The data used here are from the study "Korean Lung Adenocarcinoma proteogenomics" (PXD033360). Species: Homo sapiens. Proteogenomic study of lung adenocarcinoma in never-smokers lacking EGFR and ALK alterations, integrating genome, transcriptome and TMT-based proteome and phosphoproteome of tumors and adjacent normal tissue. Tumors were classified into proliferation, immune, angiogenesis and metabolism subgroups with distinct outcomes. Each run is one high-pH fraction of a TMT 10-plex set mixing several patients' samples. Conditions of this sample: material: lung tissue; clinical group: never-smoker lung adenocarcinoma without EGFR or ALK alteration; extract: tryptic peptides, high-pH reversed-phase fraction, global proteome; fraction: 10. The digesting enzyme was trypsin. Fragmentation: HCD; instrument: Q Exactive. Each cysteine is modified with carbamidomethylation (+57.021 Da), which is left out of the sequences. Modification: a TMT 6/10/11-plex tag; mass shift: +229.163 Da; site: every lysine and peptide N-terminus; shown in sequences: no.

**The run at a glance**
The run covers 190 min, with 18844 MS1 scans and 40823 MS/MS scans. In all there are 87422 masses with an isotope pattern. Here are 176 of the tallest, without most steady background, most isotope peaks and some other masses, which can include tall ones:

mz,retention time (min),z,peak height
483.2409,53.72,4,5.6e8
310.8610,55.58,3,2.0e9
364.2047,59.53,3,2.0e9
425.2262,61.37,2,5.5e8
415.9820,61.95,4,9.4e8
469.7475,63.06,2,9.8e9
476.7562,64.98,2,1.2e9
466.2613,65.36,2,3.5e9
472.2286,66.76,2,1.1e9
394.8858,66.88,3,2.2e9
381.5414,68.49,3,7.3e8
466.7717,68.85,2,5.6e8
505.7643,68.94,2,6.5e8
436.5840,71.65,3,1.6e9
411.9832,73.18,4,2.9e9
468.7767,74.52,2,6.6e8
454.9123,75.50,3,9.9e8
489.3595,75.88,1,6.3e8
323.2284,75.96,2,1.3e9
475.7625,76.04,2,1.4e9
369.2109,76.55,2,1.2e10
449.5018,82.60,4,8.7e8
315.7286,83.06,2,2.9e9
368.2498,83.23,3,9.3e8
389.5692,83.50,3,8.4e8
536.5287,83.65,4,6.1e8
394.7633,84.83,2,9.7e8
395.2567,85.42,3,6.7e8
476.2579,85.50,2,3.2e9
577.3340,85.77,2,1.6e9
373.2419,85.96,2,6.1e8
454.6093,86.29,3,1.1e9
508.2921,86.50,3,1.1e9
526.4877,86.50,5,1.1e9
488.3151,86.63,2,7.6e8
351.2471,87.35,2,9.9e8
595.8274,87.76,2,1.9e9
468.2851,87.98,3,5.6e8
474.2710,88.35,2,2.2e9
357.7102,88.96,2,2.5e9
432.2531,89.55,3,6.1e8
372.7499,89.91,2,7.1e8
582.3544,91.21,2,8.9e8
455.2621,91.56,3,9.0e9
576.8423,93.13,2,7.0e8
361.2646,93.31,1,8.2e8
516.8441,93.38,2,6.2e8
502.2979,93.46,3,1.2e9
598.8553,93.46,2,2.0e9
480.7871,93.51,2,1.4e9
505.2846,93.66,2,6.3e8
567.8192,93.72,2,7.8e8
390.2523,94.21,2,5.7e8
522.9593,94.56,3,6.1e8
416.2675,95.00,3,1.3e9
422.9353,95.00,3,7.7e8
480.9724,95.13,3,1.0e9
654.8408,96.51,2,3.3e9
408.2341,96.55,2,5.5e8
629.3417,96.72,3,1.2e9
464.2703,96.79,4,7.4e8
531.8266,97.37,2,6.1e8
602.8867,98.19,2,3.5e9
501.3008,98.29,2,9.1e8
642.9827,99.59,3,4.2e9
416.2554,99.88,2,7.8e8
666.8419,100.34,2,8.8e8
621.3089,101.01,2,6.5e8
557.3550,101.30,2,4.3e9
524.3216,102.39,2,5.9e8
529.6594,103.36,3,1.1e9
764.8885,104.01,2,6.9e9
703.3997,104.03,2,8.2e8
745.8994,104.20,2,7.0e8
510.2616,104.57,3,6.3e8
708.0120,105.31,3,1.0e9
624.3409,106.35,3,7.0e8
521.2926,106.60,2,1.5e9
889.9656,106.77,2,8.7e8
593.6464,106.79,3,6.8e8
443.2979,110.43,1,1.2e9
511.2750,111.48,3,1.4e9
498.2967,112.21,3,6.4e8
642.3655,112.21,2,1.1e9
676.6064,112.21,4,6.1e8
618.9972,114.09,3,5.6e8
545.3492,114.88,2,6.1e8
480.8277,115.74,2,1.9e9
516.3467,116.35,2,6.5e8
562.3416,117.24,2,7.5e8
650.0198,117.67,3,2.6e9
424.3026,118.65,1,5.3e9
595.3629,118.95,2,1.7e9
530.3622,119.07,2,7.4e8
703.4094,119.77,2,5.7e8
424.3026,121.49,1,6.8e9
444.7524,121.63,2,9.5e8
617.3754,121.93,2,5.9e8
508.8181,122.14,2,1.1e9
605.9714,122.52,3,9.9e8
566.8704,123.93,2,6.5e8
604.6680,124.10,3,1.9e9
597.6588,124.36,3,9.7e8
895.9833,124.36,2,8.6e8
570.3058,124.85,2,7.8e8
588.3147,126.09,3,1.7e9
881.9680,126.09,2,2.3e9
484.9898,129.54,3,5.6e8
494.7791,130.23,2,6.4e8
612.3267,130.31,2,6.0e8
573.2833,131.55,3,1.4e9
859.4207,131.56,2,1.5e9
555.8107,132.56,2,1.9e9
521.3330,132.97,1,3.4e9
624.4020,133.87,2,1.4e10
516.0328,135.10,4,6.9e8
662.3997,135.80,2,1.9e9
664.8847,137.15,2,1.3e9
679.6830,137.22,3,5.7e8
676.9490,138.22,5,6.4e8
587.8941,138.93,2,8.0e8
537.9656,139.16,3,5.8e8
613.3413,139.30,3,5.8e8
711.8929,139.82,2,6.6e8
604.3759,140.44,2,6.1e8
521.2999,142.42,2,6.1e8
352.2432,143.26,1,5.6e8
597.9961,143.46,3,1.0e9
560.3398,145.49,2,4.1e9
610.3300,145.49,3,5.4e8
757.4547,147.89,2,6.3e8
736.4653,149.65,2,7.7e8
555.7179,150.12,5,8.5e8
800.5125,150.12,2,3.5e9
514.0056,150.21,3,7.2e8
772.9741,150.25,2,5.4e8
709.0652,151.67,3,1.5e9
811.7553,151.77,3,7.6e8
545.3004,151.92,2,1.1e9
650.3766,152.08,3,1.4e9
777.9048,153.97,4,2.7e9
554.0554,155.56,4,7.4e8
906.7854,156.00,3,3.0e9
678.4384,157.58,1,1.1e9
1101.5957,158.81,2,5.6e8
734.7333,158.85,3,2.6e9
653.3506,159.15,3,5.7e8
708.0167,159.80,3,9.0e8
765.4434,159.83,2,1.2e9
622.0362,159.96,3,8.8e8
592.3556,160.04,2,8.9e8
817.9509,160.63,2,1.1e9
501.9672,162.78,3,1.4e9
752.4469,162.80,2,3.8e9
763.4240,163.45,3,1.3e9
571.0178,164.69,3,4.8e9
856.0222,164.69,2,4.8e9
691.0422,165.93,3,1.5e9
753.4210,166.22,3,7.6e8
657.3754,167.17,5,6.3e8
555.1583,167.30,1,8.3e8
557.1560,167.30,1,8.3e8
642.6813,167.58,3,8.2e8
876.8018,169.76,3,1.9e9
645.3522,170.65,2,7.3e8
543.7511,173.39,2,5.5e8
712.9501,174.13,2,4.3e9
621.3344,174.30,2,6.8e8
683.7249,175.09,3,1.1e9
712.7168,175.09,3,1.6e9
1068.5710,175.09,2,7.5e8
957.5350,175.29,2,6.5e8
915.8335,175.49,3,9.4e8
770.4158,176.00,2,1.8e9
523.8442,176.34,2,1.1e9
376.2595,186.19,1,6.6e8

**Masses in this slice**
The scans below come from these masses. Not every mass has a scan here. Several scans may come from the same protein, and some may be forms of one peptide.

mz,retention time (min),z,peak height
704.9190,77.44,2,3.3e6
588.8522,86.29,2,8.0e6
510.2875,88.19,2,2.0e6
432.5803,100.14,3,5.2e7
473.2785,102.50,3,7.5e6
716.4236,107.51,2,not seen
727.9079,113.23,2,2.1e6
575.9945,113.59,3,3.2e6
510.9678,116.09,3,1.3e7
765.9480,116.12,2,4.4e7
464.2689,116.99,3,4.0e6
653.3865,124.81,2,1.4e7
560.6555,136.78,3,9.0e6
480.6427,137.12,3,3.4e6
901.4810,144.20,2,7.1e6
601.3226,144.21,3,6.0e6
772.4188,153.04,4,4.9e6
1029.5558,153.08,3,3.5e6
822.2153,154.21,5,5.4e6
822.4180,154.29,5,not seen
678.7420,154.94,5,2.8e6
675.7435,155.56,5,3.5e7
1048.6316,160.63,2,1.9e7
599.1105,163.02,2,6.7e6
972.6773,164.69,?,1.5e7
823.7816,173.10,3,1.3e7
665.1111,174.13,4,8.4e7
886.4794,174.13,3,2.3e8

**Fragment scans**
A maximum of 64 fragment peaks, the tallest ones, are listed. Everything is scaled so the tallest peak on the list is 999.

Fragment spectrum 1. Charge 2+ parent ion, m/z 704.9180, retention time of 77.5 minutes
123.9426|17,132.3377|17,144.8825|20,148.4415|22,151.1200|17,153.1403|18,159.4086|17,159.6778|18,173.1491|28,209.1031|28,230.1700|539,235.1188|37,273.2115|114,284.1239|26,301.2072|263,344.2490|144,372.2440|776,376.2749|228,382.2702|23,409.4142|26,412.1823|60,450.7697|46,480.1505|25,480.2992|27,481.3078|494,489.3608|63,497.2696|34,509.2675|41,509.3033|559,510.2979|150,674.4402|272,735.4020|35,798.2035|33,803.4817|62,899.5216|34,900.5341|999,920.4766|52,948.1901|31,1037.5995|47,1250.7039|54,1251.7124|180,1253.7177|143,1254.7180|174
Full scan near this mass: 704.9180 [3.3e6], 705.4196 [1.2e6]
Explained peaks: 376.2749 [y1 +K], 489.3608 [y2 +L], 674.4402 [y4 +GQ], 803.4817 [y5 +E], 900.5341 [y6 +P], 450.7697 [y6(2+)], 1037.5995 [y7 +H], 301.2072 [b1 +A], 372.2440 [b2 +A], 509.3033 [b3 +H], 735.4020 [b5 +PE], 920.4766 [b7 +GQ], 510.2979 [y7-18(2+)], 273.2115 [a1], 344.2490 [a2], 481.3078 [a3], 209.1031 [int. AH], 235.1188 [int. HP], 284.1239 [int. PEG], 412.1823 [int. PEGQ], 230.1700 [whole tag]
Top candidate: AAHPEGQLK
Estimated confidence: 0.99
Source protein: Nucleobindin-1 (NUCB1, Q02818)

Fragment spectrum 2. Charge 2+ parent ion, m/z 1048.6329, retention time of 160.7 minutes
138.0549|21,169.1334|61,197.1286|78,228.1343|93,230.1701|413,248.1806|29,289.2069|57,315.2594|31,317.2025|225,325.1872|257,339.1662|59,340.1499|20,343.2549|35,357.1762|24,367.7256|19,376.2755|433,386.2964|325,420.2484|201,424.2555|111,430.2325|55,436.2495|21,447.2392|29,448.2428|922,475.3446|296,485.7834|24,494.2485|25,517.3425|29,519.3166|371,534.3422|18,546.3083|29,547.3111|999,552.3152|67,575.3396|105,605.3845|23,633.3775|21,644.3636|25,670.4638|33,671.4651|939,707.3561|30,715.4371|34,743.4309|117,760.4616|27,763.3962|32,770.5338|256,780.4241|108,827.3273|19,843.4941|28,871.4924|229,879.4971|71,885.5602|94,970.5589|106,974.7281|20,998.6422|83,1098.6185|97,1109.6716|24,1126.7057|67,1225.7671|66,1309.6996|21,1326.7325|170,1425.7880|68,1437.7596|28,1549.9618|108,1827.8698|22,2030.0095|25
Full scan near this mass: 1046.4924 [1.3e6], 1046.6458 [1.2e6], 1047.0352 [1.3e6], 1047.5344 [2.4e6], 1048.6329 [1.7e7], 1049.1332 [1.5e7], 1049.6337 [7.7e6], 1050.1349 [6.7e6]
Explained peaks: 376.2755 [y1 +K], 475.3446 [y2 +V], 671.4651 [y4 +PV], 770.5338 [y5 +V], 885.5602 [y6 +D], 998.6422 [y7 +L], 1126.7057 [y8 +Q], 1225.7671 [y9 +V], 1549.9618 [y12 +PVQ], 317.2025 [b1 +S], 448.2428 [b2 +M], 547.3111 [b3 +V], 644.3636 [b4 +P], 743.4309 [b5 +V], 871.4924 [b6 +Q], 970.5589 [b7 +V], 1098.6185 [b8 +Q], 1326.7325 [b10 +LD], 1425.7880 [b11 +V], 1109.6716 [y8-17], 430.2325 [b2-18], 1309.6996 [b10-17], 289.2069 [a1], 420.2484 [a2], 519.3166 [a3], 715.4371 [a5], 843.4941 [a6], 169.1334 [int. VP-28], 197.1286 [int. VP], 228.1343 [int. VQ], 325.1872 [int. PVQ], 357.1762 [int. QLD], 424.2555 [int. VPVQ], 552.3152 [int. PVQVQ], 230.1701 [whole tag]
Top candidate: SMVPVQVQLDVPVVK
Estimated confidence: 0.99
Source protein: Regulator of chromosome condensation (RCC1, P18754)

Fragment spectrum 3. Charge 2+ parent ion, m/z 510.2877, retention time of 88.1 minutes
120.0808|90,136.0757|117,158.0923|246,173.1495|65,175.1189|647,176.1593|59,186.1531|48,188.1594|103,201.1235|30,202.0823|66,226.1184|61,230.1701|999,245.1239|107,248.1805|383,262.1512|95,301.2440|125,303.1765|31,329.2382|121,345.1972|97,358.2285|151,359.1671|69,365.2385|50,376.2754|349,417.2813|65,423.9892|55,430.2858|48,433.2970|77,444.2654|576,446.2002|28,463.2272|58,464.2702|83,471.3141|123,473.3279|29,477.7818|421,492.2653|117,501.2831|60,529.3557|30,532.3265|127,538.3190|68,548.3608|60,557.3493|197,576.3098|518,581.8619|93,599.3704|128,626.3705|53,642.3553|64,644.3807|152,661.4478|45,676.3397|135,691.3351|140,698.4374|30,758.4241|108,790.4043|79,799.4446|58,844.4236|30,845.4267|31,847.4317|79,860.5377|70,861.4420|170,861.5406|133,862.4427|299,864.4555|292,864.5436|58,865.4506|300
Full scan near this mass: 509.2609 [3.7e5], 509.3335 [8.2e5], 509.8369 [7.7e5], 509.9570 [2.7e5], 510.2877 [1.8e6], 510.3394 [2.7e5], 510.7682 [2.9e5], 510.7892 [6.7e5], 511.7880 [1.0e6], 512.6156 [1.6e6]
Explained peaks: 175.1189 [y1 +R], 262.1512 [y2 +S], 463.2272 [y4 +SN], 576.3098 [y5 +L], 691.3351 [y6 +D], 329.2382 [b1 +V], 444.2654 [b2 +D], 557.3493 [b3 +L], 644.3807 [b4 +S], 758.4241 [b5 +N], 158.0923 [y1-17], 245.1239 [y2-17], 359.1671 [y3-17], 446.2002 [y4-17], 626.3705 [b4-18], 301.2440 [a1], 529.3557 [a3], 501.2831 [precursor-18(2+)], 230.1701 [whole tag]
Top candidate: VDLSNSR
Estimated confidence: 0.99
Source protein: Kinesin-like protein KIF13A (KIF13A, Q9H1H9)

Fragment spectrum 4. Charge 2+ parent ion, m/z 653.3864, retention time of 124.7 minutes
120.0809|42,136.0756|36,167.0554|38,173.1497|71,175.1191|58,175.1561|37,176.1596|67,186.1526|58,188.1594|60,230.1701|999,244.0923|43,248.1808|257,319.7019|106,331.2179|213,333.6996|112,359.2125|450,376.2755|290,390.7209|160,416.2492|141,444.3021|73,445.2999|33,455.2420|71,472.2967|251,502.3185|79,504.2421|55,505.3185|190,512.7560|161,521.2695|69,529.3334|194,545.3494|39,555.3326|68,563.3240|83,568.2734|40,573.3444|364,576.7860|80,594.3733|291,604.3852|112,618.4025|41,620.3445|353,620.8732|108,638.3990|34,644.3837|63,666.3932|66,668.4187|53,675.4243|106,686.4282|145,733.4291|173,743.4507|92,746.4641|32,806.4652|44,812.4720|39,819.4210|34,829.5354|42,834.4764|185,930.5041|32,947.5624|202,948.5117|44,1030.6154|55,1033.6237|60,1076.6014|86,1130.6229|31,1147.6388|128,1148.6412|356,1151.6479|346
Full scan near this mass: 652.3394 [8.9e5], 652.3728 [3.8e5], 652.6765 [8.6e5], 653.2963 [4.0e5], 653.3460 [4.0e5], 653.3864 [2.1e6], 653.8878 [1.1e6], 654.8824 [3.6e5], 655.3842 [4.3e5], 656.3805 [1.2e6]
Explained peaks: 376.2755 [y1 +K], 505.3185 [y2 +E], 604.3852 [y3 +V], 733.4291 [y4 +E], 834.4764 [y5 +T], 947.5624 [y6 +L], 359.2125 [b1 +E], 472.2967 [b2 +L], 573.3444 [b3 +T], 930.5041 [b6 +EVE], 555.3326 [b3-18], 331.2179 [a1], 444.3021 [a2], 545.3494 [a3], 644.3837 [precursor-18(2+)], 230.1701 [whole tag]
Top candidate: ELTEVEK
Estimated confidence: 0.85
Competing matches: EITEVEK (prob. 0.10)
The I/L forms fit the peaks equally well.
Source protein: Kinesin-like protein KIF13A (KIF13A, Q9H1H9) (or a close relative)

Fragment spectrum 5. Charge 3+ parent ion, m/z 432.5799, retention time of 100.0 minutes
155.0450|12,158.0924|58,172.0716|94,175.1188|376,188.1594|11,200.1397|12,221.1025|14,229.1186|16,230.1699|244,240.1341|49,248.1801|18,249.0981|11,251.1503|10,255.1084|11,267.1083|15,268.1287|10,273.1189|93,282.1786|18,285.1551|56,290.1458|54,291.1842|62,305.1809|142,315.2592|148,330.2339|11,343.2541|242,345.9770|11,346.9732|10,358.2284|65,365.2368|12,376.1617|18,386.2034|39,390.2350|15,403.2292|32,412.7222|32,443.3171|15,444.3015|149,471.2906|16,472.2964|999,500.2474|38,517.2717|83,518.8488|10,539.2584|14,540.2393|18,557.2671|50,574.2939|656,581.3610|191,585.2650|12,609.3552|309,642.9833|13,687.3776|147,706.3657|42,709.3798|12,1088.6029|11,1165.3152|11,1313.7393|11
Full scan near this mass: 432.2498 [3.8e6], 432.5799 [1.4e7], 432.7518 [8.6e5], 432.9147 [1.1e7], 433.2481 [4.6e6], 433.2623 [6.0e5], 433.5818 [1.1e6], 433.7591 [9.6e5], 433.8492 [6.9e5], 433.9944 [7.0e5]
Explained peaks: 175.1188 [y1 +R], 290.1458 [y2 +D], 403.2292 [y3 +L], 517.2717 [y4 +N], 574.2939 [y5 +G], 687.3776 [y6 +I], 412.7222 [y7(2+) +H], 343.2541 [b1 +I], 472.2964 [b2 +E], 609.3552 [b3 +H], 305.1809 [b3(2+)], 390.2350 [b5(2+) +IG], 158.0924 [y1-17], 273.1189 [y2-17], 386.2034 [y3-17], 500.2474 [y4-17], 557.2671 [y5-17], 315.2592 [a1], 444.3015 [a2], 581.3610 [a3], 172.0716 [int. GN], 229.1186 [int. LD], 249.0981 [int. EH-18], 251.1503 [int. HI], 267.1083 [int. EH], 285.1551 [int. IGN], 230.1699 [whole tag]
Top candidate: IEHIGNLDR
Estimated confidence: 0.99
Source protein: Clathrin heavy chain 1 (CLTC, Q00610) (or a close relative)

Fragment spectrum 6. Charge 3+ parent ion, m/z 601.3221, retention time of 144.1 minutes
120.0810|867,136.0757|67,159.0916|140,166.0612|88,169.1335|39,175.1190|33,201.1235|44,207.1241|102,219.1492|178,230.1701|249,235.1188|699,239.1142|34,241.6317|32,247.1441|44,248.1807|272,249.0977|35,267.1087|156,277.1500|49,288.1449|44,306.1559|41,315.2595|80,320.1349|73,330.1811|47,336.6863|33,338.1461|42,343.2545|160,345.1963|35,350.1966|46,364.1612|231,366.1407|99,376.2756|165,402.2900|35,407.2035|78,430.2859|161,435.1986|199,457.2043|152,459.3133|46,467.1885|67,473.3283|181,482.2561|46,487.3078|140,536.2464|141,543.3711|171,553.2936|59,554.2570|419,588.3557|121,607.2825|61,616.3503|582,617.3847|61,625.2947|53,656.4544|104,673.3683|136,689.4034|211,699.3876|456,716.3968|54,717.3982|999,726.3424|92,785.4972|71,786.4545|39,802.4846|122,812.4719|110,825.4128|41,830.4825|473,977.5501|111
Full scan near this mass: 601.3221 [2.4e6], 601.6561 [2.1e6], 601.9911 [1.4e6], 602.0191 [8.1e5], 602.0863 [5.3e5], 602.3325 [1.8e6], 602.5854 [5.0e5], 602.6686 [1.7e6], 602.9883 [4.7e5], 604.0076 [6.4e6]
Explained peaks: 457.2043 [y4], 554.2570 [y5 +P], 625.2947 [y6 +A], 726.3424 [y7 +T], 825.4128 [y8 +V], 343.2545 [b1 +I], 430.2859 [b2 +S], 487.3078 [b3 +G], 616.3503 [b4 +E], 717.3982 [b5 +T], 830.4825 [b6 +I], 977.5501 [b7 +F], 536.2464 [y5-18], 607.2825 [y6-18], 699.3876 [b5-18], 812.4719 [b6-18], 315.2595 [a1], 402.2900 [a2], 459.3133 [a3], 588.3557 [a4], 689.4034 [a5], 802.4846 [a6], 201.1235 [int. VT], 207.1241 [int. PH-28], 219.1492 [int. FV-28], 235.1188 [int. PH], 239.1142 [int. HE-28], 247.1441 [int. FV], 249.0977 [int. HE-18], 267.1087 [int. HE], 306.1559 [int. APH], 320.1349 [int. HEA-18], 338.1461 [int. HEA], 364.1612 [int. PHE], 407.2035 [int. TAPH], 435.1986 [int. APHE], 120.0810 [imm F], 230.1701 [whole tag]
Top candidate: ISGETIFVTAPHEAT
Estimated confidence: 0.99
Source protein: Clathrin heavy chain 1 (CLTC, Q00610)

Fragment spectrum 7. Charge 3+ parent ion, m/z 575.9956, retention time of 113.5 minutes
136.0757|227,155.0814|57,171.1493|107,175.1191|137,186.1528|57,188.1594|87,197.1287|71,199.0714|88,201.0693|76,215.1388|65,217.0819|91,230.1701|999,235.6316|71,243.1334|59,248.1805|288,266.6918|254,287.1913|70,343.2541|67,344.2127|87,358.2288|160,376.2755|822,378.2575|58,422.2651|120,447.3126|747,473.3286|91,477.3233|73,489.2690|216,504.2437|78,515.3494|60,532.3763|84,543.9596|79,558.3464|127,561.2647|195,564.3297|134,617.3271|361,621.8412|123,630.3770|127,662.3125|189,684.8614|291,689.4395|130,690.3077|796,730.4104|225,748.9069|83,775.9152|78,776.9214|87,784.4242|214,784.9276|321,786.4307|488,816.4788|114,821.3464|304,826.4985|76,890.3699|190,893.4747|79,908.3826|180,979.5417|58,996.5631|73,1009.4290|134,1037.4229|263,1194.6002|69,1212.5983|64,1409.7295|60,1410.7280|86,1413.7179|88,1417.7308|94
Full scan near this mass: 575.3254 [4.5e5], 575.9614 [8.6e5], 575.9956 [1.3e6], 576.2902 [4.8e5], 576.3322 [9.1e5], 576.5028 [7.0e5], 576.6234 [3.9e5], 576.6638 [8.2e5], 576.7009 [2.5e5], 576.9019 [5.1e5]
Explained peaks: 376.2755 [y1 +K], 532.3763 [y2 +R], 266.6918 [y2(2+)], 996.5631 [y6], 287.1913 [b1 +G], 358.2288 [b2 +A], 489.2690 [b3 +M], 617.3271 [b4 +Q], 730.4104 [b5 +L], 893.4747 [b6 +Y], 1194.6002 [b9 +SVD], 515.3494 [y2-17], 630.3770 [y3-17], 816.4788 [y5-17], 979.5417 [y6-17], 136.0757 [imm Y], 230.1701 [whole tag]
Top candidate: GAMQLYSVDRK
Estimated confidence: 0.99
Source protein: Clathrin heavy chain 1 (CLTC, Q00610) (or a close relative)

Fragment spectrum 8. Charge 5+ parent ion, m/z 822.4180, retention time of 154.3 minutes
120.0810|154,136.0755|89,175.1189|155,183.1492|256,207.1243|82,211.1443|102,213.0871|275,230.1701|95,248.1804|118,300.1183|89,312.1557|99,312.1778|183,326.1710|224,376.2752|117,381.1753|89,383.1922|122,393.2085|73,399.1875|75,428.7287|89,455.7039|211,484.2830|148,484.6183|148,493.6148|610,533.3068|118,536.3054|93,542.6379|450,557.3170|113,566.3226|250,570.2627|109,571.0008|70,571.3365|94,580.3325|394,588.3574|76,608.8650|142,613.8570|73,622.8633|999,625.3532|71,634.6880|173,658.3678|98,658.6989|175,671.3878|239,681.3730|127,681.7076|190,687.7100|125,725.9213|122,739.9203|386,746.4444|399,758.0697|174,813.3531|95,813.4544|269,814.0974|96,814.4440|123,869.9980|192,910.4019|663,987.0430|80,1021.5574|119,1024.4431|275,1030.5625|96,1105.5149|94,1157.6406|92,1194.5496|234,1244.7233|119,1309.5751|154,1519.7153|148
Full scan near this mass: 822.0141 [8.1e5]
Explained peaks: 175.1189 [y1 +R], 312.1778 [y2 +H], 570.2627 [y4 +EE], 813.3531 [y6 +NE], 910.4019 [y7 +P], 455.7039 [y7(2+)], 1024.4431 [y8 +N], 1194.5496 [y10 +GL], 1309.5751 [y11 +D], 1519.7153 [y13 +PI], 566.3226 [b8(2+)], 1244.7233 [b9 +L], 622.8633 [b9(2+)], 671.3878 [b10(2+) +P], 739.9203 [b11(2+) +H], 493.6148 [b11(3+)], 813.4544 [b12(2+) +F], 542.6379 [b12(3+)], 869.9980 [b13(2+) +L], 580.3325 [b13(3+)], 634.6880 [b14(3+) +Y], 987.0430 [b15(2+) +A], 658.3678 [b15(3+)], 1030.5625 [b16(2+) +S], 758.0697 [b18(3+) +PD], 557.3170 [b8-18(2+)], 613.8570 [b9-18(2+)], 1021.5574 [b16-18(2+)], 183.1492 [int. LP-28], 211.1443 [int. LP], 213.0871 [int. PD], 300.1183 [int. SPD], 312.1557 [int. PDV], 326.1710 [int. PID], 383.1922 [int. PIDG], 399.1875 [int. SPDV], 120.0810 [imm F], 136.0755 [imm Y], 230.1701 [whole tag], 658.6989 [b15(3+)+i]
Top candidate: EGRPVYISLPHFLYASPDVSEPIDGLNPNEEEHR isolated at M+2
Estimated confidence: 0.99
Source protein: Platelet glycoprotein 4 (CD36, P16671)

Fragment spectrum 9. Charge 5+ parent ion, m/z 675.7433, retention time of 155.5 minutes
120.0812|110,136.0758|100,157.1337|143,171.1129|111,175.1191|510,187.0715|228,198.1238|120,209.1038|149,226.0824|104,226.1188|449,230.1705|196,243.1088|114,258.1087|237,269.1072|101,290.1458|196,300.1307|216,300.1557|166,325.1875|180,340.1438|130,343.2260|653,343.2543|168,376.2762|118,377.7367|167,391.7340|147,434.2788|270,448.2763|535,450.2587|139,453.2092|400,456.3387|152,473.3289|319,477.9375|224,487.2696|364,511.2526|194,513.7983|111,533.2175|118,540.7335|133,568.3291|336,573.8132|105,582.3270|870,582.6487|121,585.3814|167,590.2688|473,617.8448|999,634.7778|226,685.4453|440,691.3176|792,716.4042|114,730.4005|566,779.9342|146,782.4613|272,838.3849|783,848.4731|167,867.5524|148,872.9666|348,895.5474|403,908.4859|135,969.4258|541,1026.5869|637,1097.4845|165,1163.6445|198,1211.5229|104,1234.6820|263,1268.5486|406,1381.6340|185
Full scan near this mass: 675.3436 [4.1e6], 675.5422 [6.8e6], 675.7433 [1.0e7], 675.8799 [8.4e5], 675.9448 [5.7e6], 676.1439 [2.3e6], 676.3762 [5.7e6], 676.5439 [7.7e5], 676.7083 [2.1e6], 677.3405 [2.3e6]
Explained peaks: 175.1191 [y1 +R], 290.1458 [y2 +D], 453.2092 [y3 +Y], 590.2688 [y4 +H], 691.3176 [y5 +T], 838.3849 [y6 +F], 969.4258 [y7 +M], 1097.4845 [y8 +Q], 1211.5229 [y9 +N], 1268.5486 [y10 +G], 634.7778 [y10(2+)], 1381.6340 [y11 +L], 343.2543 [b1 +L], 456.3387 [b2 +L], 585.3814 [b3 +E], 540.7335 [y8-17(2+)], 782.4613 [b5-64], 895.5474 [b6-64], 1026.5869 [b7-64], 1163.6445 [b8-64], 1234.6820 [b9-64], 258.1087 [int. ADA], 300.1307 [int. GNQ], 300.1557 [int. DAI], 325.1875 [int. PQV], 340.1438 [int. MHA], 511.2526 [int. PQVAD], 120.0812 [imm F], 136.0758 [imm Y], 230.1705 [whole tag]
Top candidate: LLEM[Oxidation]NLMHAPQVADAILGNQMFTHYDR isolated at M+1
Estimated confidence: 0.75
Competing matches: LLEMNLM[Oxidation]HAPQVADAILGNQMFTHYDR isolated at M+1 (prob. 0.20)
Too few site-determining ions to place the modification firmly.
Source protein: Clathrin heavy chain 1 (CLTC, Q00610)

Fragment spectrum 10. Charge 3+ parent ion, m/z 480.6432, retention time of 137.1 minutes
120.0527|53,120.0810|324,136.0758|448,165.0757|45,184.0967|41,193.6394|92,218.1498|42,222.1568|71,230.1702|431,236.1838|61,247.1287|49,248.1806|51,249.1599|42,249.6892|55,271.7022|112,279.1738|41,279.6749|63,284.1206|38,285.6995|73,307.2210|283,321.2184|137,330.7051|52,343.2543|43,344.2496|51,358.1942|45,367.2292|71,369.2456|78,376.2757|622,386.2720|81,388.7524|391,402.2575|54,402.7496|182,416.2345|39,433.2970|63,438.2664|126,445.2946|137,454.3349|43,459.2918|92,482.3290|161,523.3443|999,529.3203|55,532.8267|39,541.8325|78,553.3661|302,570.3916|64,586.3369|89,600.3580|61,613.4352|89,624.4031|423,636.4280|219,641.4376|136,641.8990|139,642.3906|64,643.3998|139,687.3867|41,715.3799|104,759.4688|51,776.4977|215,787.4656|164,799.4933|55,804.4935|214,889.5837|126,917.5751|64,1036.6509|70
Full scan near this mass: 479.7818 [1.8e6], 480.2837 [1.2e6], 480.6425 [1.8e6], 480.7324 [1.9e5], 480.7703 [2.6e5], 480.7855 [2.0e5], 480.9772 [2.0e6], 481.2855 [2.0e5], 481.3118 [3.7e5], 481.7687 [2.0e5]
Explained peaks: 376.2757 [y1 +K], 523.3443 [y2 +F], 636.4280 [y3 +L], 799.4933 [y4 +Y], 386.2720 [b1 +R], 193.6394 [b1(2+)], 570.3916 [b3 +IA], 285.6995 [b3(2+)], 321.2184 [b4(2+) +A], 804.4935 [b5 +Y], 402.7496 [b5(2+)], 917.5751 [b6 +L], 459.2918 [b6(2+)], 532.8267 [b7(2+) +F], 482.3290 [b2-17], 553.3661 [b3-17], 624.4031 [b4-17], 787.4656 [b5-17], 776.4977 [a5], 889.5837 [a6], 120.0810 [imm F], 136.0758 [imm Y], 230.1702 [whole tag]
Top candidate: RIAAYLFK
Estimated confidence: 0.99
Source protein: Clathrin heavy chain 1 (CLTC, Q00610)

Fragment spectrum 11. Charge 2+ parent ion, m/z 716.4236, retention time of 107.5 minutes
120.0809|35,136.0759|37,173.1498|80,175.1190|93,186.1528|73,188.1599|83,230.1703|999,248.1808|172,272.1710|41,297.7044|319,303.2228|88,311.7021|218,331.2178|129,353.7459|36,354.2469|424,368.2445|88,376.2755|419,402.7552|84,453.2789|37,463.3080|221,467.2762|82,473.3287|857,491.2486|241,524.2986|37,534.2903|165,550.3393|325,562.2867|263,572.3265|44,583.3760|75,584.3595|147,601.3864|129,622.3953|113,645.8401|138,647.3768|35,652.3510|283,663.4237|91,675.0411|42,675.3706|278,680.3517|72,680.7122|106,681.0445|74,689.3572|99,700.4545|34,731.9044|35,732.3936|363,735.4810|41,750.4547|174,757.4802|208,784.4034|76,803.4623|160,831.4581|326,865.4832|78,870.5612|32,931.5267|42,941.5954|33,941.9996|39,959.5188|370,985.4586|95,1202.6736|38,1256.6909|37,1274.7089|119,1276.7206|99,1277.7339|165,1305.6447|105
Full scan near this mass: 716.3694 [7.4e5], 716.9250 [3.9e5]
Explained peaks: 376.2755 [y1 +K], 473.3287 [y2 +P], 601.3864 [y3 +Q], 700.4545 [y4 +V], 757.4802 [y5 +G], 870.5612 [y6 +L], 941.5954 [y7 +A], 331.2178 [b1 +T], 491.2486 [b2 +C], 562.2867 [b3 +A], 675.3706 [b4 +L], 732.3936 [b5 +G], 831.4581 [b6 +V], 959.5188 [b7 +Q], 583.3760 [y3-18], 584.3595 [y3-17], 303.2228 [a1], 534.2903 [a3], 647.3768 [a4], 803.4623 [a6], 931.5267 [a7], 230.1703 [whole tag]
Top candidate: TCALGVQPK
Estimated confidence: 0.99
Source protein: Protein Jade-1 (JADE1, Q6IE81) (or a close relative)

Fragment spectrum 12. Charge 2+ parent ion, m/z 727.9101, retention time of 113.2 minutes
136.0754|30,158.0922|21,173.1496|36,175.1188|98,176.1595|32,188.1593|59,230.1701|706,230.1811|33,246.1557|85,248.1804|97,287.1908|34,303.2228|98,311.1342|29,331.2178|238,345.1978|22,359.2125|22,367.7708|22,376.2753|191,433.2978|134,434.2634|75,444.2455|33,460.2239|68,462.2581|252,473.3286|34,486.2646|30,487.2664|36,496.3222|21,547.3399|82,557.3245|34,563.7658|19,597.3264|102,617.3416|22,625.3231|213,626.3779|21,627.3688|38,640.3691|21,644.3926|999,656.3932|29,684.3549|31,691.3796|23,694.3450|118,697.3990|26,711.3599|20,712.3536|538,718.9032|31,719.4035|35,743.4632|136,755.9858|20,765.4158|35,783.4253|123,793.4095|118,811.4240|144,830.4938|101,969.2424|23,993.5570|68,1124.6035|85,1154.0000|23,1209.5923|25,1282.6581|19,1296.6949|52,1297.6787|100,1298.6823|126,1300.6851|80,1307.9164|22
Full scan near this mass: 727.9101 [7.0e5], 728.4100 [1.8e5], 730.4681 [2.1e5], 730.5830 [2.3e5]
Explained peaks: 376.2753 [y1 +K], 433.2978 [y2 +G], 547.3399 [y3 +N], 644.3926 [y4 +P], 743.4632 [y5 +V], 830.4938 [y6 +S], 993.5570 [y7 +Y], 1124.6035 [y8 +M], 331.2178 [b1 +T], 462.2581 [b2 +M], 625.3231 [b3 +Y], 712.3536 [b4 +S], 811.4240 [b5 +V], 626.3779 [y4-18], 627.3688 [y4-17], 444.2455 [b2-18], 694.3450 [b4-18], 793.4095 [b5-18], 303.2228 [a1], 434.2634 [a2], 597.3264 [a3], 684.3549 [a4], 783.4253 [a5], 718.9032 [precursor-18(2+)], 136.0754 [imm Y], 230.1701 [whole tag], 719.4035 [precursor-18(2+)+i]
Top candidate: TMYSVPNGK
Estimated confidence: 0.99
Source protein: Unconventional myosin-IXb (MYO9B, Q13459)

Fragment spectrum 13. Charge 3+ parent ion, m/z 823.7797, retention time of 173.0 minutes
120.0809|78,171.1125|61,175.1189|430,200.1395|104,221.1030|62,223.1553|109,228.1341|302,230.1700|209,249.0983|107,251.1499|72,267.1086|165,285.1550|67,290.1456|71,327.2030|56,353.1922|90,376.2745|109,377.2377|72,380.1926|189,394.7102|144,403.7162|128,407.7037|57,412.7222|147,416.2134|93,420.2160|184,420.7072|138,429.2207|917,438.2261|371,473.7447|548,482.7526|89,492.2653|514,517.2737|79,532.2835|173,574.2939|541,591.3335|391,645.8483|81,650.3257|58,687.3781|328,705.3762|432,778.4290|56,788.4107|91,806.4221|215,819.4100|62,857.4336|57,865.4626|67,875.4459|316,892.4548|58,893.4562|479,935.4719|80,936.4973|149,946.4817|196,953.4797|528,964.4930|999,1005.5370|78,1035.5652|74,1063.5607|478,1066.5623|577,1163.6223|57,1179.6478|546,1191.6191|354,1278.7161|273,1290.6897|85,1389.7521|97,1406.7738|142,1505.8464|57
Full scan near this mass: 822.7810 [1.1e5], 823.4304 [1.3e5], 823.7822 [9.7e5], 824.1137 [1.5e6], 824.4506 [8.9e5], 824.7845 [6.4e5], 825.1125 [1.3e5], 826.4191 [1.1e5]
Relative to scan 5, this peptide measures about 1173.60 Da heavier. Recurring here: that scan's y1, y2, y4, y5, y6 and y7(2+).
Explained peaks: 175.1189 [y1 +R], 290.1456 [y2 +D], 517.2737 [y4 +NL], 574.2939 [y5 +G], 687.3781 [y6 +I], 412.7222 [y7(2+) +H], 953.4797 [y8 +E], 1066.5623 [y9 +I], 1179.6478 [y10 +L], 1278.7161 [y11 +V], 1406.7738 [y12 +Q], 1505.8464 [y13 +V], 377.2377 [b1 +F], 492.2653 [b2 +D], 591.3335 [b3 +V], 705.3762 [b4 +N], 806.4221 [b5 +T], 893.4562 [b6 +S], 964.4930 [b7 +A], 1063.5607 [b8 +V], 1191.6191 [b9 +Q], 1290.6897 [b10 +V], 403.7162 [y7-18(2+)], 935.4719 [y8-18], 1389.7521 [y12-17], 788.4107 [b5-18], 875.4459 [b6-18], 946.4817 [b7-18], 778.4290 [a5], 865.4626 [a6], 936.4973 [a7], 1035.5652 [a8], 1163.6223 [a9], 171.1125 [int. AV], 200.1395 [int. VQ-28], 223.1553 [int. HI-28], 228.1341 [int. VQ], 249.0983 [int. EH-18], 251.1499 [int. HI], 267.1086 [int. EH], 285.1550 [int. IGN], 327.2030 [int. VQV], 380.1926 [int. IEH], 120.0809 [imm F], 230.1700 [whole tag]
Top candidate: FDVNTSAVQVLIEHIGNLDR
Estimated confidence: 0.99
Source protein: Clathrin heavy chain 1 (CLTC, Q00610)

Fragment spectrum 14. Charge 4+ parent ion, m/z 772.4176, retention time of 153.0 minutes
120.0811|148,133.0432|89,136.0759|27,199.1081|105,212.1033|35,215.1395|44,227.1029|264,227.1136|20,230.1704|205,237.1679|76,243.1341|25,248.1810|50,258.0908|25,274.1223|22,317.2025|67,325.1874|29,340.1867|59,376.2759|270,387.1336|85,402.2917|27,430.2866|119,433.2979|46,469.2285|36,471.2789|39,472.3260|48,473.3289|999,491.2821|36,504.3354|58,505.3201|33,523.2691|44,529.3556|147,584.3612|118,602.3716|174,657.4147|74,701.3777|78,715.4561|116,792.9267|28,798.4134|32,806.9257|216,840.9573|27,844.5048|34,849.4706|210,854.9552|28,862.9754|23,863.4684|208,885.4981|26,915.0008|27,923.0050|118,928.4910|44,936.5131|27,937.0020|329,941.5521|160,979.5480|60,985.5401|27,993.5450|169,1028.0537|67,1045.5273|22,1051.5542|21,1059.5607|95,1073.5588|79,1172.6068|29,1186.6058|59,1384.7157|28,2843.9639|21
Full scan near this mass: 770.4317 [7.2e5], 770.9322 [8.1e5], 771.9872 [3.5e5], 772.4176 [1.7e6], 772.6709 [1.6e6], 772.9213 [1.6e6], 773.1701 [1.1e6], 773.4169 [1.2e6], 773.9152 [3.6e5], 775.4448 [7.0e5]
Explained peaks: 376.2759 [y1 +K], 473.3289 [y2 +P], 237.1679 [y2(2+)], 602.3716 [y3 +E], 715.4561 [y4 +I], 844.5048 [y5 +E], 941.5521 [y6 +P], 471.2789 [y6(2+)], 317.2025 [b1 +S], 430.2866 [b2 +L], 529.3556 [b3 +V], 657.4147 [b4 +Q], 885.4981 [b6 +NN], 1045.5273 [b7 +C], 701.3777 [b10(2+) +LSR], 806.9257 [b12(2+) +PN], 863.4684 [b13(2+) +I], 937.0020 [b14(2+) +F], 993.5450 [b15(2+) +L], 1073.5588 [b16(2+) +C], 1186.6058 [b18(2+) +PE], 584.3612 [y3-18], 1384.7157 [b10-17], 798.4134 [b12-17(2+)], 854.9552 [b13-17(2+)], 928.4910 [b14-17(2+)], 402.2917 [a2], 199.1081 [int. PE-28], 212.1033 [int. PN], 215.1395 [int. EI-28], 227.1029 [int. PE], 243.1341 [int. EI], 258.0908 [int. CP], 274.1223 [int. CL], 325.1874 [int. PNI], 340.1867 [int. PEI], 387.1336 [int. CPE], 469.2285 [int. PEIE], 120.0811 [imm F], 133.0432 [imm C(cam)], 230.1704 [whole tag]
Top candidate: SLVQNNCLSRPNIFLCPEIEPK
Estimated confidence: 0.99
Source protein: SWI/SNF complex subunit SMARCC2 (SMARCC2, Q8TAQ2)

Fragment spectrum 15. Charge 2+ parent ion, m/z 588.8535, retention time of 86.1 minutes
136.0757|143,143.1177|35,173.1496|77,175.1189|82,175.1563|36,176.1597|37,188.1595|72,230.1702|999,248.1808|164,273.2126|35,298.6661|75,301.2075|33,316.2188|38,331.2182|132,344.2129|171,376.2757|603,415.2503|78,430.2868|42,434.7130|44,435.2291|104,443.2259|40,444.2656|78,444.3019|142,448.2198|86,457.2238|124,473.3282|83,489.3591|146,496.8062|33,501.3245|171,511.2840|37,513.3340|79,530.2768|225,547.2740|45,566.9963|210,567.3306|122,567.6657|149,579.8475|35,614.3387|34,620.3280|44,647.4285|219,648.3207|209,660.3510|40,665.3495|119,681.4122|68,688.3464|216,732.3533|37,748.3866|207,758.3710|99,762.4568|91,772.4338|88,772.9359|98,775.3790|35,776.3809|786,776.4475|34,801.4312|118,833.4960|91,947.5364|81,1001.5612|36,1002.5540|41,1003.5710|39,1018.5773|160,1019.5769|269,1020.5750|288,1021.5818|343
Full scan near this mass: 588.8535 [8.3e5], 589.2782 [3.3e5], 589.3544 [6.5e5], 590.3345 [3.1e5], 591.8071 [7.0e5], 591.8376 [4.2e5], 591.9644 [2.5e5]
Explained peaks: 376.2757 [y1 +K], 489.3591 [y2 +I], 647.4285 [y4 +GT], 762.4568 [y5 +D], 833.4960 [y6 +A], 344.2129 [b1 +N], 415.2503 [b2 +A], 530.2768 [b3 +D], 688.3464 [b5 +GT], 801.4312 [b6 +I], 316.2188 [a1], 660.3510 [a5], 579.8475 [precursor-18(2+)], 230.1702 [whole tag]
Top candidate: NADGTIK
Estimated confidence: 0.55
Source protein: Unconventional myosin-IXb (MYO9B, Q13459), if the peptide is right

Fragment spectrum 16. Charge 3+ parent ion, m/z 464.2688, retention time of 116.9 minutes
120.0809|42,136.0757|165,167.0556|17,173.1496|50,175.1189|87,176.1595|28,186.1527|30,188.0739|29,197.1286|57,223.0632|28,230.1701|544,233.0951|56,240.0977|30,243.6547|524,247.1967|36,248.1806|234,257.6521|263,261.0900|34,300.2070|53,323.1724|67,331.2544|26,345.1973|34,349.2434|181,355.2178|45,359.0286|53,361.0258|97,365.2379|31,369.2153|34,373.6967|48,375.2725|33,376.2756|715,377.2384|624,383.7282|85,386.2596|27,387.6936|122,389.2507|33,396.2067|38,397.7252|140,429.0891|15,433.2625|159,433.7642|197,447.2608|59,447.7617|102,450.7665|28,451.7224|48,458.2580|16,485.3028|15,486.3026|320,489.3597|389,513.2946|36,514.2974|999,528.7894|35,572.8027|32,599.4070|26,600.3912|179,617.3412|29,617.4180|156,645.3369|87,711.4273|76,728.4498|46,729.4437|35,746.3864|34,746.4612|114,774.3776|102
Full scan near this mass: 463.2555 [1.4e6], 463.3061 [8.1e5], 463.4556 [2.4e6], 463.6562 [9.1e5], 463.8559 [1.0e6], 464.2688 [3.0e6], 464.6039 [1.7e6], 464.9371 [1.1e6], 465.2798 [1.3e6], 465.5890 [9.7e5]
Explained peaks: no assignments
Top candidate: not identified

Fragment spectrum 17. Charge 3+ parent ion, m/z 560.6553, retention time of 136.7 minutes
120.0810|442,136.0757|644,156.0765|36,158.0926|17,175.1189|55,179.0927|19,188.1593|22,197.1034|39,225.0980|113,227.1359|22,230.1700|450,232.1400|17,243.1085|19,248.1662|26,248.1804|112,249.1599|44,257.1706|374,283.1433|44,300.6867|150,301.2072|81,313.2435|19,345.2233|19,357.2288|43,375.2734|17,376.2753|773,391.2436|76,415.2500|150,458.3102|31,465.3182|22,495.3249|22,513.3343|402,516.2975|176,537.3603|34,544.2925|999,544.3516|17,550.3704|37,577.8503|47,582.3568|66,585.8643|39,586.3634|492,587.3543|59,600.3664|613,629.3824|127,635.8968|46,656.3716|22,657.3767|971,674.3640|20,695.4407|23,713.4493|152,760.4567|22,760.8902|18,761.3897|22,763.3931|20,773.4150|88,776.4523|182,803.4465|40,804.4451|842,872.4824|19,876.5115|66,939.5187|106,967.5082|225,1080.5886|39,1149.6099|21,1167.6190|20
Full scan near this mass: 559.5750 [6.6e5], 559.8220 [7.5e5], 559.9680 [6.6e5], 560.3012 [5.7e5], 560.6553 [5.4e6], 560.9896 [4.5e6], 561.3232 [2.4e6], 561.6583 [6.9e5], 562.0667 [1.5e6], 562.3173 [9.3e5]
Explained peaks: 376.2753 [y1 +K], 513.3343 [y2 +H], 257.1706 [y2(2+)], 600.3664 [y3 +S], 300.6867 [y3(2+)], 713.4493 [y4 +L], 357.2288 [y4(2+)], 876.5115 [y5 +Y], 301.2072 [b1 +A], 415.2500 [b2 +N], 544.2925 [b3 +E], 657.3767 [b4 +L], 804.4451 [b5 +F], 967.5082 [b6 +Y], 1080.5886 [b7 +L], 1167.6190 [b8 +S], 495.3249 [y2-18], 582.3568 [y3-18], 695.4407 [y4-18], 1149.6099 [b8-18], 516.2975 [a3], 629.3824 [a4], 776.4523 [a5], 939.5187 [a6], 197.1034 [int. SH-28], 225.0980 [int. SH], 120.0810 [imm F], 136.0757 [imm Y], 230.1700 [whole tag]
Top candidate: ANELFYLSHK
Estimated confidence: 0.99
Source protein: Cell division cycle protein 16 homolog (CDC16, Q13042)

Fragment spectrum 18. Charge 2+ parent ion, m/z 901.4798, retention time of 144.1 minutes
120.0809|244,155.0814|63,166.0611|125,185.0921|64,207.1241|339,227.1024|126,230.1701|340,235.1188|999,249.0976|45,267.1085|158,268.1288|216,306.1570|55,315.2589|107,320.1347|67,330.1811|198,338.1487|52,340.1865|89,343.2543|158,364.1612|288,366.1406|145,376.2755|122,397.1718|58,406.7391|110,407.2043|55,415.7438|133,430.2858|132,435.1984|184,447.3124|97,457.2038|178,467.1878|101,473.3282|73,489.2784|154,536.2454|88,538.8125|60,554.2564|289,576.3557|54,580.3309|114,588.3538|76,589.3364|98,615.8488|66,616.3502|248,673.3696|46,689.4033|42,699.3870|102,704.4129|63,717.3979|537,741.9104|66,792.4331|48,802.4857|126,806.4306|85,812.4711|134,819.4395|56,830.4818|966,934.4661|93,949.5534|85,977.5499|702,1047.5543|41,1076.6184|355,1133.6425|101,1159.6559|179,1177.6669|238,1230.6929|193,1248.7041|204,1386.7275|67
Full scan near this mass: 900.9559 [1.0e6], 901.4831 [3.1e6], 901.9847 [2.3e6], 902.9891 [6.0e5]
The same neutral mass as scan 6, at another charge and at about the same time. Recurring here: scan 6's b1, b2, b4, b5, b6, b7, y4 and y5.
Explained peaks: 457.2038 [y4], 554.2564 [y5 +P], 343.2543 [b1 +I], 430.2858 [b2 +S], 616.3502 [b4 +GE], 717.3979 [b5 +T], 830.4818 [b6 +I], 977.5499 [b7 +F], 1076.6184 [b8 +V], 1177.6669 [b9 +T], 1248.7041 [b10 +A], 741.9104 [b12(2+) +PH], 806.4306 [b13(2+) +E], 536.2454 [y5-18], 699.3870 [b5-18], 812.4711 [b6-18], 1159.6559 [b9-18], 1230.6929 [b10-18], 315.2589 [a1], 588.3538 [a4], 689.4033 [a5], 802.4857 [a6], 949.5534 [a7], 207.1241 [int. PH-28], 235.1188 [int. PH], 249.0976 [int. HE-18], 267.1085 [int. HE], 306.1570 [int. APH], 320.1347 [int. HEA-18], 338.1487 [int. HEA], 364.1612 [int. PHE], 407.2043 [int. TAPH], 435.1984 [int. APHE], 120.0809 [imm F], 230.1701 [whole tag]
Top candidate: ISGETIFVTAPHEAT
Estimated confidence: 0.99
Source protein: Clathrin heavy chain 1 (CLTC, Q00610)

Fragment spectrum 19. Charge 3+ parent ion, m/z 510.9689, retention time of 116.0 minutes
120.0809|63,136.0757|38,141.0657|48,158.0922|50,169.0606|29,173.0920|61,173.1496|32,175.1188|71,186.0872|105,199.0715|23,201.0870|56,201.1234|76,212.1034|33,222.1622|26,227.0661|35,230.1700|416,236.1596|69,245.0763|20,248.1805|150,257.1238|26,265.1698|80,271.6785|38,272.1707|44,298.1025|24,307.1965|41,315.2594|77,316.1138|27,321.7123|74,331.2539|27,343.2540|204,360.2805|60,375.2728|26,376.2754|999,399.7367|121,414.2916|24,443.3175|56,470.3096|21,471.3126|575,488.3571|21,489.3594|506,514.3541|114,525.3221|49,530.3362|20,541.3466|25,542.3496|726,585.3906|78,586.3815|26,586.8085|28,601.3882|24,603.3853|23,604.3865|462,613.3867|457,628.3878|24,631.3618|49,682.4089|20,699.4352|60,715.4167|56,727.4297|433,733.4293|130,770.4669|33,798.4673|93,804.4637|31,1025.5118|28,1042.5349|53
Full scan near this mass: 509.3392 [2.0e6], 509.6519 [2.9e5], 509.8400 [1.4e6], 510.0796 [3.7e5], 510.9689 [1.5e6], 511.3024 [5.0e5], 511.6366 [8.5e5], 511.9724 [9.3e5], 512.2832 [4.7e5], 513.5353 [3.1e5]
Explained peaks: 376.2754 [y1 +K], 489.3594 [y2 +I], 604.3865 [y3 +D], 733.4293 [y4 +E], 804.4637 [y5 +A], 343.2540 [b1 +L], 471.3126 [b2 +Q], 542.3496 [b3 +A], 613.3867 [b4 +A], 727.4297 [b5 +N], 798.4673 [b6 +A], 1042.5349 [b8 +ED], 586.3815 [y3-18], 715.4167 [y4-18], 525.3221 [b3-17], 1025.5118 [b8-17], 315.2594 [a1], 443.3175 [a2], 514.3541 [a3], 585.3906 [a4], 699.4352 [a5], 770.4669 [a6], 158.0922 [int. AN-28], 173.0920 [int. AE-28], 186.0872 [int. AN], 201.0870 [int. AE], 227.0661 [int. ED-18], 245.0763 [int. ED], 257.1238 [int. AAN], 298.1025 [int. AED-18], 316.1138 [int. AED], 230.1700 [whole tag]
Top candidate: LQAANAEDIK
Estimated confidence: 0.99
Source protein: Nucleobindin-1 (NUCB1, Q02818)

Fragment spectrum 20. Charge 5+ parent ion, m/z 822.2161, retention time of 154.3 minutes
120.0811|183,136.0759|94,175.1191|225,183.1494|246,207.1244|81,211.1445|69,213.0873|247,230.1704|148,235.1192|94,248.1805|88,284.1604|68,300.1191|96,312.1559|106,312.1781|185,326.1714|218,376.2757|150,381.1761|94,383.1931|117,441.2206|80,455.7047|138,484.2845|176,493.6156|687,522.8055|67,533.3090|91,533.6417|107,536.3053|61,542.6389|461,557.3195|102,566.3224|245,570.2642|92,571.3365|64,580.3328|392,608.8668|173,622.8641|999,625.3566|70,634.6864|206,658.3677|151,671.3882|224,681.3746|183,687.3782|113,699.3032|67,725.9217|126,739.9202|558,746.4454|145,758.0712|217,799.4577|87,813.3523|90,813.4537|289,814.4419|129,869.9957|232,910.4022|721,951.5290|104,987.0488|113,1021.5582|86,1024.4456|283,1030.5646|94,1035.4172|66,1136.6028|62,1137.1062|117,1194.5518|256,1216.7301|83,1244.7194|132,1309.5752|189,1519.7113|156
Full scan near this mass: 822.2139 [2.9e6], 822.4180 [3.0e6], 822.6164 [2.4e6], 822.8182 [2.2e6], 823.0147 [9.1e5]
Explained peaks: 175.1191 [y1 +R], 312.1781 [y2 +H], 441.2206 [y3 +E], 570.2642 [y4 +E], 699.3032 [y5 +E], 813.3523 [y6 +N], 910.4022 [y7 +P], 455.7047 [y7(2+)], 1024.4456 [y8 +N], 1194.5518 [y10 +GL], 1309.5752 [y11 +D], 1519.7113 [y13 +PI], 522.8055 [b7(2+)], 566.3224 [b8(2+) +S], 1244.7194 [b9 +L], 622.8641 [b9(2+)], 671.3882 [b10(2+) +P], 739.9202 [b11(2+) +H], 493.6156 [b11(3+)], 813.4537 [b12(2+) +F], 542.6389 [b12(3+)], 869.9957 [b13(2+) +L], 580.3328 [b13(3+)], 951.5290 [b14(2+) +Y], 634.6864 [b14(3+)], 987.0488 [b15(2+) +A], 658.3677 [b15(3+)], 1030.5646 [b16(2+) +S], 687.3782 [b16(3+)], 1136.6028 [b18(2+) +PD], 758.0712 [b18(3+)], 557.3195 [b8-18(2+)], 1021.5582 [b16-18(2+)], 1216.7301 [a9], 183.1494 [int. LP-28], 207.1244 [int. PH-28], 211.1445 [int. LP], 213.0873 [int. PD], 235.1192 [int. PH], 300.1191 [int. SPD], 312.1559 [int. PDV], 326.1714 [int. PID], 383.1931 [int. PIDG], 120.0811 [imm F], 136.0759 [imm Y], 230.1704 [whole tag], 1137.1062 [b18(2+)+i]
Top candidate: EGRPVYISLPHFLYASPDVSEPIDGLNPNEEEHR isolated at M+1
Estimated confidence: 0.98
Source protein: Platelet glycoprotein 4 (CD36, P16671)

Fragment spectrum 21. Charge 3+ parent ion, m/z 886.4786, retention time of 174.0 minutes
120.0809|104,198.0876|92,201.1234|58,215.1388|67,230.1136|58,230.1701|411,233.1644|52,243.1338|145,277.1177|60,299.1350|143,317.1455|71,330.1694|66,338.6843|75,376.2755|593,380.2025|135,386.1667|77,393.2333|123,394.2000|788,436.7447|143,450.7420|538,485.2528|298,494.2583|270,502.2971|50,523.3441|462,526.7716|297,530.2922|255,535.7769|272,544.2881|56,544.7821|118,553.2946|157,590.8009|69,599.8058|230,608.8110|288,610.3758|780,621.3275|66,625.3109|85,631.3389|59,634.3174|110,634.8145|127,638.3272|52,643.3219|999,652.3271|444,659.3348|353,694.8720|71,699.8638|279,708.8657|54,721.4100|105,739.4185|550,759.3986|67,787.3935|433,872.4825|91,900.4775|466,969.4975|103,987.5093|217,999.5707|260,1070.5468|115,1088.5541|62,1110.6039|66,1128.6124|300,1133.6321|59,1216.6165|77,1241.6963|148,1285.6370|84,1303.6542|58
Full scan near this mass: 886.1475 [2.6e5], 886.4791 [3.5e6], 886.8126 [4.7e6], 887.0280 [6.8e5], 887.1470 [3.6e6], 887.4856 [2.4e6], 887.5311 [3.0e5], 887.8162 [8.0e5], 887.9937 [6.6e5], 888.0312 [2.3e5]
Explained peaks: 376.2755 [y1 +K], 523.3441 [y2 +F], 610.3758 [y3 +S], 739.4185 [y4 +E], 999.5707 [y6 +LF], 1128.6124 [y7 +E], 1241.6963 [y8 +I], 721.4100 [y10(2+) +SL], 393.2333 [b1 +Y], 530.2922 [b2 +H], 659.3348 [b3 +E], 330.1694 [b3(2+)], 787.3935 [b4 +Q], 394.2000 [b4(2+)], 900.4775 [b5 +L], 450.7420 [b5(2+)], 987.5093 [b6 +S], 494.2583 [b6(2+)], 1088.5541 [b7 +T], 544.7821 [b7(2+)], 1216.6165 [b8 +Q], 608.8110 [b8(2+)], 1303.6542 [b9 +S], 652.3271 [b9(2+)], 708.8657 [b10(2+) +L], 1110.6039 [y7-18], 969.4975 [b6-18], 485.2528 [b6-18(2+)], 1070.5468 [b7-18], 535.7769 [b7-18(2+)], 599.8058 [b8-18(2+)], 1285.6370 [b9-18], 643.3219 [b9-18(2+)], 699.8638 [b10-18(2+)], 502.2971 [a2], 631.3389 [a3], 759.3986 [a4], 872.4825 [a5], 201.1234 [int. LS], 215.1388 [int. IE-28], 230.1136 [int. TQ], 243.1338 [int. IE], 277.1177 [int. FE], 299.1350 [int. STQ-18], 317.1455 [int. STQ], 120.0809 [imm F], 230.1701 [whole tag]
Top candidate: YHEQLSTQSLIELFESFK
Estimated confidence: 0.99
Source protein: Clathrin heavy chain 1 (CLTC, Q00610)

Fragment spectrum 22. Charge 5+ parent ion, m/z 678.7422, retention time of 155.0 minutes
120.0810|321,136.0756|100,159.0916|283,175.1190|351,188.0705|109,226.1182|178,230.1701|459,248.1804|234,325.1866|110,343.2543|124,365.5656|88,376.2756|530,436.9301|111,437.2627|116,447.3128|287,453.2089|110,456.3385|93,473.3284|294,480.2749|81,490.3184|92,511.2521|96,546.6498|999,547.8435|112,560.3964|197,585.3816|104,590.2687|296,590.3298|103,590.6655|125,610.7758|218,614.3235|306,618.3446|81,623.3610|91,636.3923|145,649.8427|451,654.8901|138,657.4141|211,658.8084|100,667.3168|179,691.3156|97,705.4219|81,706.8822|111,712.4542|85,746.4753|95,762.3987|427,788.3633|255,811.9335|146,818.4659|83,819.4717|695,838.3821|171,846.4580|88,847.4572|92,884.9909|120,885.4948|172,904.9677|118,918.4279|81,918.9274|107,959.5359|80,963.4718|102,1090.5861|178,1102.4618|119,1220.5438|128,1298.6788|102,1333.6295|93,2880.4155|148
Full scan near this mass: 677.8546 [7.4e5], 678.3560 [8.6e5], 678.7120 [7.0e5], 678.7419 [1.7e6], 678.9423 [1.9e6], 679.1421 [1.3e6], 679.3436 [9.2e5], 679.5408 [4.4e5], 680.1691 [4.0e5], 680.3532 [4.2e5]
Explained peaks: 175.1190 [y1 +R], 453.2089 [y3 +YD], 590.2687 [y4 +H], 691.3156 [y5 +T], 838.3821 [y6 +F], 343.2543 [b1 +L], 456.3385 [b2 +L], 585.3816 [b3 +E], 846.4580 [b5 +M[Oxidation]N], 959.5359 [b6 +L], 1090.5861 [b7 +M], 614.3235 [b8(2+) +H], 1298.6788 [b9 +A], 649.8427 [b9(2+)], 762.3987 [b11(2+) +PQ], 811.9335 [b12(2+) +V], 847.4572 [b13(2+) +A], 904.9677 [b14(2+) +D], 1220.5438 [y10-64], 1333.6295 [y11-64], 818.4659 [a5], 325.1866 [int. PQV], 511.2521 [int. PQVAD], 120.0810 [imm F], 136.0756 [imm Y], 230.1701 [whole tag]
Top candidate: LLEM[Oxidation]NLMHAPQVADAILGNQM[Oxidation]FTHYDR
Estimated confidence: 0.90
Source protein: Clathrin heavy chain 1 (CLTC, Q00610)

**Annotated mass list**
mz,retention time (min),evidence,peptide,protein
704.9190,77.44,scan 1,AAHPEGQLK,NUCB1
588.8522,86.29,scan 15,NADGTIK (uncertain),"MYO9B, if the peptide is right"
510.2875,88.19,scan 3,VDLSNSR,KIF13A
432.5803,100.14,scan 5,IEHIGNLDR,CLTC (or a close relative)
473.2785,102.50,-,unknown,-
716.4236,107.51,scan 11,TCALGVQPK,JADE1 (or a close relative)
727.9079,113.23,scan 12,TMYSVPNGK,MYO9B
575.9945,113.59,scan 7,GAMQLYSVDRK,CLTC (or a close relative)
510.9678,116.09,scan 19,LQAANAEDIK,NUCB1
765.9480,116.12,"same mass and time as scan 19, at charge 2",LQAANAEDIK,NUCB1
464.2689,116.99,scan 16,unknown,-
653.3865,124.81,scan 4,ELTEVEK,KIF13A (or a close relative)
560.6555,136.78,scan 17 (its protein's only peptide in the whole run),ANELFYLSHK,CDC16 (rests on one peptide)
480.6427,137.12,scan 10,RIAAYLFK,CLTC
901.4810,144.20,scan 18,ISGETIFVTAPHEAT,CLTC
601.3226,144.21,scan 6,ISGETIFVTAPHEAT,CLTC
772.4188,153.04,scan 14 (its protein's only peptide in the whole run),SLVQNNCLSRPNIFLCPEIEPK,SMARCC2 (rests on one peptide)
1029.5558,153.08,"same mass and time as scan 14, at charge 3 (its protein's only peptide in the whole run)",SLVQNNCLSRPNIFLCPEIEPK,SMARCC2 (rests on one peptide)
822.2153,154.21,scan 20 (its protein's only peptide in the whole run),EGRPVYISLPHFLYASPDVSEPIDGLNPNEEEHR isolated at M+1,CD36 (rests on one peptide)
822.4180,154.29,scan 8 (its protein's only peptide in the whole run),EGRPVYISLPHFLYASPDVSEPIDGLNPNEEEHR isolated at M+2,CD36 (rests on one peptide)
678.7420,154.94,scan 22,LLEM[Oxidation]NLMHAPQVADAILGNQM[Oxidation]FTHYDR,CLTC
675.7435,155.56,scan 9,LLEM[Oxidation]NLMHAPQVADAILGNQMFTHYDR isolated at M+1 (site uncertain),CLTC
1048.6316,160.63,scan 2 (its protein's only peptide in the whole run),SMVPVQVQLDVPVVK,RCC1 (rests on one peptide)
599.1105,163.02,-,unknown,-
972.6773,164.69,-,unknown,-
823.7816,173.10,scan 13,FDVNTSAVQVLIEHIGNLDR,CLTC
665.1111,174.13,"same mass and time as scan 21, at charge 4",YHEQLSTQSLIELFESFK,CLTC
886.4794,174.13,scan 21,YHEQLSTQSLIELFESFK,CLTC

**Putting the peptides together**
- Scans 1 and 19: 2 peptides of Nucleobindin-1 (NUCB1, Q02818). These scans cover residues 72-81 and 413-421 of its 461 residues.
- Scans 3 and 4: 2 peptides of Kinesin-like protein KIF13A (KIF13A, Q9H1H9). These scans cover residues 1574-1580 and 1651-1657 of its 1805 residues. 1 of the peptides could also come from a close relative.
- Scans 5, 6, 7, 9, 10, 13, 18, 21 and 22: 7 peptides of Clathrin heavy chain 1 (CLTC, Q00610). These scans cover residues 179-189, 298-312, 584-610, 689-706, 1075-1094 and 1509-1516 of its 1675 residues. 2 of the peptides could also come from a close relative.